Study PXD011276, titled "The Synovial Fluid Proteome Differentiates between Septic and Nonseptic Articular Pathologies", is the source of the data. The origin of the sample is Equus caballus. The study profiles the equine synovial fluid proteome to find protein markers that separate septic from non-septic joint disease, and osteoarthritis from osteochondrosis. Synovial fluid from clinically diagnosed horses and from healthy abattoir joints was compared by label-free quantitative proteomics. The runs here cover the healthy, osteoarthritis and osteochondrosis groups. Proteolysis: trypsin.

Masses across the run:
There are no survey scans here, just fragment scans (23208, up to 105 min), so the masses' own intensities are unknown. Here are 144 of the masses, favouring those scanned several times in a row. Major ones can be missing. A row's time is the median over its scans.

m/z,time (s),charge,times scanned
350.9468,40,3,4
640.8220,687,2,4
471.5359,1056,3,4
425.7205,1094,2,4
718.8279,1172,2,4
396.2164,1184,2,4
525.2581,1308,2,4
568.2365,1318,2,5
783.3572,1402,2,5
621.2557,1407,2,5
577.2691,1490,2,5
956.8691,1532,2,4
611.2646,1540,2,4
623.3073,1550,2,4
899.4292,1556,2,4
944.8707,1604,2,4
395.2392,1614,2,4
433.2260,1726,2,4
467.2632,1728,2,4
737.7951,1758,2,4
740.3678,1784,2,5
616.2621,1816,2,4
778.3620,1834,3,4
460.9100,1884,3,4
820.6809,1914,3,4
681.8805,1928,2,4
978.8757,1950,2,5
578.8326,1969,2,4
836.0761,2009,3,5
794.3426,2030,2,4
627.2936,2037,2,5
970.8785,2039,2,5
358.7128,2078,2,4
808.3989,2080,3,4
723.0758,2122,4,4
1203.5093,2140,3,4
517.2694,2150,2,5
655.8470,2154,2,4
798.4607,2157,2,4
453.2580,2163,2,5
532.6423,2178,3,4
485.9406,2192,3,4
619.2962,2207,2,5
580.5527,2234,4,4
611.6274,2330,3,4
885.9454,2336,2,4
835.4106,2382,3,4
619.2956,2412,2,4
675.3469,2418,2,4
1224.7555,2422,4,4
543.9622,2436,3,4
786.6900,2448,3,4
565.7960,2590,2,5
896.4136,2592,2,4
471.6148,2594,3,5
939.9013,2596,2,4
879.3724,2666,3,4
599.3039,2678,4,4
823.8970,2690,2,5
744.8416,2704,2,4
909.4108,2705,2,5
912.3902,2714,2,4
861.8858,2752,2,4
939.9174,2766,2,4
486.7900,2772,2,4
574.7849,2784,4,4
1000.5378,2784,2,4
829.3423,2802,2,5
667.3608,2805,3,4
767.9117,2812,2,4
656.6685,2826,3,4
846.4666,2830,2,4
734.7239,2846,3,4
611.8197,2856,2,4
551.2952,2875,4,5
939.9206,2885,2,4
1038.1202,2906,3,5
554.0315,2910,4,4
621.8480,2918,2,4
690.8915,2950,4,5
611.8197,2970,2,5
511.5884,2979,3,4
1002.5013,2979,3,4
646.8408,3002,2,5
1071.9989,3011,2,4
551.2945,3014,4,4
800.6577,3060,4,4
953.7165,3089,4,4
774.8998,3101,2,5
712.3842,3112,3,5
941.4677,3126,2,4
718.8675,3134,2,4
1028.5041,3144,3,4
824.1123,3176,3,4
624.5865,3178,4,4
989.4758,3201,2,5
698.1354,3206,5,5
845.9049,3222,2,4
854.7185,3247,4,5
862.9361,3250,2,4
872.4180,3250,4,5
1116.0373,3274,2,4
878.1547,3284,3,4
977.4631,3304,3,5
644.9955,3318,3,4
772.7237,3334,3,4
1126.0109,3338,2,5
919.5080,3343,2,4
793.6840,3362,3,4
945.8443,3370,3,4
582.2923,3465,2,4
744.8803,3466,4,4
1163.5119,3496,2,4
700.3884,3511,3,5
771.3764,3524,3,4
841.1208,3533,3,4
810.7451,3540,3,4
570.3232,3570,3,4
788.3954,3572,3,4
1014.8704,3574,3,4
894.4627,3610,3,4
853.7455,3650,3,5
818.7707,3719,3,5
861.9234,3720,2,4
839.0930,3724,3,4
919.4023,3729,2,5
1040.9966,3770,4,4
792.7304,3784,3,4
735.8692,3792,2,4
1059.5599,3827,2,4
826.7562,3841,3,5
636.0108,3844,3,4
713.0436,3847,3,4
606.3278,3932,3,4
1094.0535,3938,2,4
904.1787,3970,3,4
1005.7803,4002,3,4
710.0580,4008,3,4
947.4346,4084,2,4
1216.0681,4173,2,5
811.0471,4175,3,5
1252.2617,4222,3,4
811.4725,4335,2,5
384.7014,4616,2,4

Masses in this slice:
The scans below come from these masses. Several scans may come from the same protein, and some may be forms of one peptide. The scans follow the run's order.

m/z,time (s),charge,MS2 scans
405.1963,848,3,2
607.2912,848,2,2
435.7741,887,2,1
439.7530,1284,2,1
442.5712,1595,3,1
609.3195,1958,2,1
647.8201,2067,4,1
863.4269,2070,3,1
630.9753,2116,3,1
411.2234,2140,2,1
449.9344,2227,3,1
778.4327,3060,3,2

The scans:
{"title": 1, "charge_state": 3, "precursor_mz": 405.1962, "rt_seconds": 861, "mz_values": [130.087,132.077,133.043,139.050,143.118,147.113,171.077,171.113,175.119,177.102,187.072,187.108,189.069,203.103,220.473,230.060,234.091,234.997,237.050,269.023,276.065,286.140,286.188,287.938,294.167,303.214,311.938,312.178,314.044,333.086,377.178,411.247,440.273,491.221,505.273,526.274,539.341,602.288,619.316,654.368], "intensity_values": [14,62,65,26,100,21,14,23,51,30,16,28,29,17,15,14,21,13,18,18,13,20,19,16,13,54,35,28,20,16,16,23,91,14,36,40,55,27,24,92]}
Candidates:
1. NC[Carbamidomethyl]DGIDVHRK [0.99]
From: Pregnancy zone protein (LOC100061763, F6REX3)
Labelled peaks:
654.368 → y5
440.273 → y3
133.043 → Imm-C(cam)
539.341 → y4
303.214 → y2
147.113 → y1
286.140 → int(DGI)
286.188 → y2-NH3
333.086 → int(C[Carbamidomethyl]DG)
130.087 → y1-NH3

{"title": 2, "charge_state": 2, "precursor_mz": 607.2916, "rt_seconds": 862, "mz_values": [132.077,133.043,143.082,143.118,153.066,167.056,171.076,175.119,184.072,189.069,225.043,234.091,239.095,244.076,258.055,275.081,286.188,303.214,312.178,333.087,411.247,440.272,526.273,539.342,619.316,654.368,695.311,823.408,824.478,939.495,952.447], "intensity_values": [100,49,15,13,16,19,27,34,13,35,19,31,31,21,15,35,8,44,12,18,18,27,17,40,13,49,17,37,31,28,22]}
Same neutral mass as scan 1, in a different charge state and at about the same time. Recurring here: that scan's y2, y3, y4 and y5.
Candidates:
1. NC[Carbamidomethyl]DGIDVHRK [0.99]
From: Pregnancy zone protein (LOC100061763, F6REX3)
Labelled peaks:
654.368 → y5
133.043 → Imm-C(cam)
303.214 → y2
539.342 → y4
275.081 → b2
824.478 → y7
939.495 → y8
440.272 → y3
333.087 → int(C[Carbamidomethyl]DG)
258.055 → b2-NH3
286.188 → y2-NH3

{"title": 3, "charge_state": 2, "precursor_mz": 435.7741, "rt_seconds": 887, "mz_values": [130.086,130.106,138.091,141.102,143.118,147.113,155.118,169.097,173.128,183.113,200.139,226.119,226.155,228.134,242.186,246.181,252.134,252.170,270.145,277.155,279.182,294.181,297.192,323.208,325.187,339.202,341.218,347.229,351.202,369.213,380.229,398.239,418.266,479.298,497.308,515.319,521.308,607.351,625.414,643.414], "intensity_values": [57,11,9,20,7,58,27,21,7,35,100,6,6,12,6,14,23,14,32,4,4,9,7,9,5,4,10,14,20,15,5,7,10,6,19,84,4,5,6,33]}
Candidates:
1. NLKPATVK [0.99]
From: Pregnancy zone protein (LOC100061763, F6REX3)
Labelled peaks:
200.139 → a2
515.319 → y5
147.113 → y1
130.086 → y1-NH3
643.414 → y6
270.145 → int(PAT)
252.134 → int(PAT-H2O)
169.097 → int(PA)
141.102 → int(PA-CO)
497.308 → y5-H2O
369.213 → int(PATV)
347.229 → y3
246.181 → y2
228.134 → b2
418.266 → y4
297.192 → int(KPA)
398.239 → int(KPAT)
242.186 → int(LK)
226.155 → int(KP)
607.351 → b6-H2O
339.202 → b3-NH3

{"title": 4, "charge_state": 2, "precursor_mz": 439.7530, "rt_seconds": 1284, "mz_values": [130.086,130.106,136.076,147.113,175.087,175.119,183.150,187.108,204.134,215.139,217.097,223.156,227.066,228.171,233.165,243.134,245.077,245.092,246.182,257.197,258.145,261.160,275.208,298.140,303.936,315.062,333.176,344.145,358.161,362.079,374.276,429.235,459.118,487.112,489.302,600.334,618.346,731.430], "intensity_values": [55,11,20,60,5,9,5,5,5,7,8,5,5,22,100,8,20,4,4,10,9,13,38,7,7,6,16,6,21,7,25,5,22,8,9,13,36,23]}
Candidates:
1. FLEDVKK [0.99]
From: Alpha-1-antiproteinase 2 (P38029)
Labelled peaks:
233.165 → a2
147.113 → y1
130.086 → y1-NH3
275.208 → y2
618.346 → y5
374.276 → y3
731.430 → y6
228.171 → int(VK)
358.161 → int(LED)
245.077 → int(ED)
261.160 → b2
600.334 → y5-H2O
257.197 → y2-H2O
489.302 → y4
243.134 → int(LE)
215.139 → int(LE-CO)
344.145 → int(EDV)
227.066 → int(ED-H2O)

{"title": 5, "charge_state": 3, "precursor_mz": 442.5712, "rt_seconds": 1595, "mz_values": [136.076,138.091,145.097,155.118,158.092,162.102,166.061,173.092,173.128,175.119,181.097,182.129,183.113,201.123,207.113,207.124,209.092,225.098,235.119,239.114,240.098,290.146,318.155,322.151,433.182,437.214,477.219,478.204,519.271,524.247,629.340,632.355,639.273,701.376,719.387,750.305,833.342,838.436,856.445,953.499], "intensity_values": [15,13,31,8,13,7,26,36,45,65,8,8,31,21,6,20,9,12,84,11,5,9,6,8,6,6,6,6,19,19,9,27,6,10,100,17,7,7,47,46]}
Candidates:
1. VTATPHSLC[Carbamidomethyl]ALR [0.99]
From: Pregnancy zone protein (LOC100061763, F6REX3)
Labelled peaks:
719.387 → y6
235.119 → int(PH)
175.119 → y1
856.445 → y7
953.499 → y8
173.128 → a2
173.092 → int(TA)
145.097 → int(TA-CO)
183.113 → b2-H2O
632.355 → y5
201.123 → b2
207.124 → int(PH-CO)
519.271 → y4
158.092 → y1-NH3
225.098 → int(HS)
701.376 → y6-H2O
322.151 → int(PHS)
838.436 → y7-H2O

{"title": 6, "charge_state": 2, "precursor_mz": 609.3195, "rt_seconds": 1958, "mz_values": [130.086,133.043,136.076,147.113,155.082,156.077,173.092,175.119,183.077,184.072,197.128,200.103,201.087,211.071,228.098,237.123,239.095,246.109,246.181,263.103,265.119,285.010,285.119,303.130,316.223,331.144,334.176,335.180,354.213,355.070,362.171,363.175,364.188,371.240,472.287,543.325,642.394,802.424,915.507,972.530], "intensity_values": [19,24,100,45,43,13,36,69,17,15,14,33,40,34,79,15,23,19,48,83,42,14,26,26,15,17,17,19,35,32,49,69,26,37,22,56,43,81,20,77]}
Candidates: no reliable match

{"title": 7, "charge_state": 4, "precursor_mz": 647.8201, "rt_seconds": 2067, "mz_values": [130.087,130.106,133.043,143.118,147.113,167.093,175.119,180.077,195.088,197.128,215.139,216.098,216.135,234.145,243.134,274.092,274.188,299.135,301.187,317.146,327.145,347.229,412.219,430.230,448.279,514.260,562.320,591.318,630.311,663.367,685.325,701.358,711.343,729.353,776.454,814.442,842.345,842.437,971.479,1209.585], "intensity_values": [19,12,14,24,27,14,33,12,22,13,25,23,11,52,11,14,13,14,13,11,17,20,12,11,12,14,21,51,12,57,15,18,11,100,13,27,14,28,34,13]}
Candidates:
1. VREEGTGLELTGHGSC[Carbamidomethyl]EITNTLSK [0.99]
From: Pregnancy zone protein (LOC100061763, F6REX3)
Labelled peaks:
729.353 → b7
663.367 → y6
234.145 → y2
971.479 → b9
842.437 → b8
147.113 → y1
814.442 → a8
215.139 → int(LT)
216.098 → int(TN)
195.088 → int(GH)
562.320 → y5
347.229 → y3
130.087 → y1-NH3
701.358 → a7
299.135 → int(TNT-H2O)
133.043 → Imm-C(cam)
167.093 → int(GH-CO)
514.260 → b4
1209.585 → y11
197.128 → int(LT-H2O)
776.454 → y7
448.279 → y4
216.135 → y2-H2O
317.146 → int(TNT)
711.343 → b7-H2O
243.134 → int(LE)
430.230 → int(ITNT)

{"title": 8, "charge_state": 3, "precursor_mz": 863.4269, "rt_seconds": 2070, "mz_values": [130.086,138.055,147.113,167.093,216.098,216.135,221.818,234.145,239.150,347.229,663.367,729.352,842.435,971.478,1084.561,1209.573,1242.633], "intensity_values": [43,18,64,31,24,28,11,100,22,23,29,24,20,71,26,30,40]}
Same neutral mass as scan 7, in a different charge state and at about the same time. Recurring here: scan 7's b7, b8, b9, y1, y2, y3, y6 and y11.
Candidates:
1. VREEGTGLELTGHGSC[Carbamidomethyl]EITNTLSK [0.90]
From: Pregnancy zone protein (LOC100061763, F6REX3)
Labelled peaks:
234.145 → y2
971.478 → b9
147.113 → y1
130.086 → y1-NH3
1242.633 → b12
1209.573 → y11
663.367 → y6
216.135 → y2-H2O
1084.561 → b10
216.098 → int(TN)
729.352 → b7
347.229 → y3
239.150 → b2-NH3
842.435 → b8

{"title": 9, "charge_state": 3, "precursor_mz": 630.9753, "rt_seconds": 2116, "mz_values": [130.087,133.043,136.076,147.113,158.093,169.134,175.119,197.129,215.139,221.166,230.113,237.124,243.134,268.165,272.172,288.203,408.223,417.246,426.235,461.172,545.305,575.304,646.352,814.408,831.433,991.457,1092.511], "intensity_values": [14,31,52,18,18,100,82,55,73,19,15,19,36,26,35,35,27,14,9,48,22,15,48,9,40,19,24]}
Candidates:
1. LEPVAGTMTC[Carbamidomethyl]GQTQEIR [0.99]
From: Pregnancy zone protein (LOC100061763, F6REX3)
Labelled peaks:
169.134 → int(PV-CO)
175.119 → y1
215.139 → a2
197.129 → int(PV)
646.352 → y5
831.433 → y7
243.134 → b2
288.203 → y2
133.043 → Imm-C(cam)
268.165 → int(PVA)
1092.511 → y9
545.305 → y4
991.457 → y8
158.093 → y1-NH3
230.113 → int(QT)
417.246 → y3
814.408 → y7-NH3
426.235 → int(PVAGT)

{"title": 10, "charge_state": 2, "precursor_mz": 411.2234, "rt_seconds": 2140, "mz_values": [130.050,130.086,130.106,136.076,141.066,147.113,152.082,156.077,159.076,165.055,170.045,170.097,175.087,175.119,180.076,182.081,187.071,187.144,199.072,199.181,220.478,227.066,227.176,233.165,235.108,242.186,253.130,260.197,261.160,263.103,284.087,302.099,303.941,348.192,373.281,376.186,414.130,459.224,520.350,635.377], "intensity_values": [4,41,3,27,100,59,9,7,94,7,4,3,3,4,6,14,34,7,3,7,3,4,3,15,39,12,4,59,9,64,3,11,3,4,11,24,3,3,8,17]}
Candidates:
1. GEDFILK [0.99]
From: Pregnancy zone protein (LOC100061763, F6REX3)
Labelled peaks:
159.076 → a2
263.103 → int(DF)
147.113 → y1
260.197 → y2
130.086 → y1-NH3
235.108 → int(DF-CO)
187.071 → b2
376.186 → int(DFI)
635.377 → y5
233.165 → int(FI-CO)
242.186 → y2-H2O
373.281 → y3
302.099 → b3
261.160 → int(FI)
520.350 → y4
199.181 → int(IL-CO)
284.087 → b3-H2O
227.176 → int(IL)

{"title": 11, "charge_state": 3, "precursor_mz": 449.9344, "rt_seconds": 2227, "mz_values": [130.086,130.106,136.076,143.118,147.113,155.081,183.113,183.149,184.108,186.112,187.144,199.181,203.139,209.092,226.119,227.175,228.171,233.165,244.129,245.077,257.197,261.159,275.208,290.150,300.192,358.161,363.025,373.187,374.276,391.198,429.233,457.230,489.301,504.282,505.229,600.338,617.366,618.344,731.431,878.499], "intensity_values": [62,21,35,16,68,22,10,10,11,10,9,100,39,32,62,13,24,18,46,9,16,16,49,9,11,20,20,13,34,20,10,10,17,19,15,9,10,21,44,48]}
Compared with scan 4, the neutral mass is about 469.29 Da heavier. The peaks in common include that scan's y1, y2, y3, y4, y5 and y6.
Candidates:
1. LLDKFLEDVKK [0.99]
From: Alpha-1-antiproteinase 2 (P38029)
Labelled peaks:
199.181 → a2
147.113 → y1
130.086 → y1-NH3
275.208 → y2
878.499 → y7
244.129 → int(DK)
731.431 → y6
374.276 → y3
228.171 → int(VK)
618.344 → y5
358.161 → int(LED)
391.198 → int(DKF)
504.282 → int(LDKF)
233.165 → int(FL-CO)
489.301 → y4
257.197 → y2-H2O
261.159 → int(FL)
505.229 → int(FLED)
227.175 → b2
617.366 → b5
457.230 → int(LEDV)
600.338 → b5-NH3
245.077 → int(ED)

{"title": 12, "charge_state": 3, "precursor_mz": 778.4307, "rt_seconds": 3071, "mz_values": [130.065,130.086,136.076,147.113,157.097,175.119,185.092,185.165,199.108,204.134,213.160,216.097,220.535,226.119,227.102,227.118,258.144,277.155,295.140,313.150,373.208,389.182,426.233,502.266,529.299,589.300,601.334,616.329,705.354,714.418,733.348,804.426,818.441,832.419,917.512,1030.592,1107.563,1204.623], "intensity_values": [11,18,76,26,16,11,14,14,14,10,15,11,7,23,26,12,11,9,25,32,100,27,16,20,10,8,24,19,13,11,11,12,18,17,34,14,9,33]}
Candidates:
1. TSKPQYLVLVPSQLYSGVPEK [0.99]
From: Pregnancy zone protein (LOC100061763, F6REX3)
Labelled peaks:
373.208 → y3
136.076 → Imm-Y
917.512 → b8
1204.623 → y11
313.150 → int(PSQ)
389.182 → int(PQY)
227.102 → int(PE)
147.113 → y1
295.140 → int(PSQ-H2O)
601.334 → int(PQYLV)
226.119 → int(PQ)
502.266 → int(PQYL)
616.329 → y6
130.086 → y1-NH3
818.441 → b7
157.097 → int(GV)
426.233 → int(PSQL)
213.160 → int(LV)
199.108 → b4-NH3++
1030.592 → b9
185.092 → int(PS)
185.165 → int(LV-CO)
705.354 → b6
258.144 → y2-H2O
216.097 → int(SQ)
714.418 → int(PQYLVL)
529.299 → y5
277.155 → int(YL)
1107.563 → y10
589.300 → int(PSQLY)

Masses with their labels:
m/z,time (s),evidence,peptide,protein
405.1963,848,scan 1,NC[Carbamidomethyl]DGIDVHRK,Pregnancy zone protein (F6REX3)
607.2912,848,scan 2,NC[Carbamidomethyl]DGIDVHRK,Pregnancy zone protein (F6REX3)
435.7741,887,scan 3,NLKPATVK,Pregnancy zone protein (F6REX3)
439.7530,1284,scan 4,FLEDVKK,Alpha-1-antiproteinase 2 (P38029)
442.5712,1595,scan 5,VTATPHSLC[Carbamidomethyl]ALR,Pregnancy zone protein (F6REX3)
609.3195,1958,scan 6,unassigned,-
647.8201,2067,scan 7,VREEGTGLELTGHGSC[Carbamidomethyl]EITNTLSK,Pregnancy zone protein (F6REX3)
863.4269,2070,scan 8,VREEGTGLELTGHGSC[Carbamidomethyl]EITNTLSK,Pregnancy zone protein (F6REX3)
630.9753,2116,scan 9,LEPVAGTMTC[Carbamidomethyl]GQTQEIR,Pregnancy zone protein (F6REX3)
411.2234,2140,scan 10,GEDFILK,Pregnancy zone protein (F6REX3)
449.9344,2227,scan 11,LLDKFLEDVKK,Alpha-1-antiproteinase 2 (P38029)
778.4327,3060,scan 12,TSKPQYLVLVPSQLYSGVPEK,Pregnancy zone protein (F6REX3)

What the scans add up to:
- Scans 1, 2, 3, 5, 7, 8, 9, 10 and 12: 7 peptides of Pregnancy zone protein (LOC100061763, F6REX3). These scans cover residues 25-45, 324-347, 459-475, 585-596, 811-817, 1357-1366 and 1447-1454 of its 1477 residues.
- Scans 4 and 11: 2 peptides of Alpha-1-antiproteinase 2 (P38029). These scans cover residues 153-163 of its 421 residues.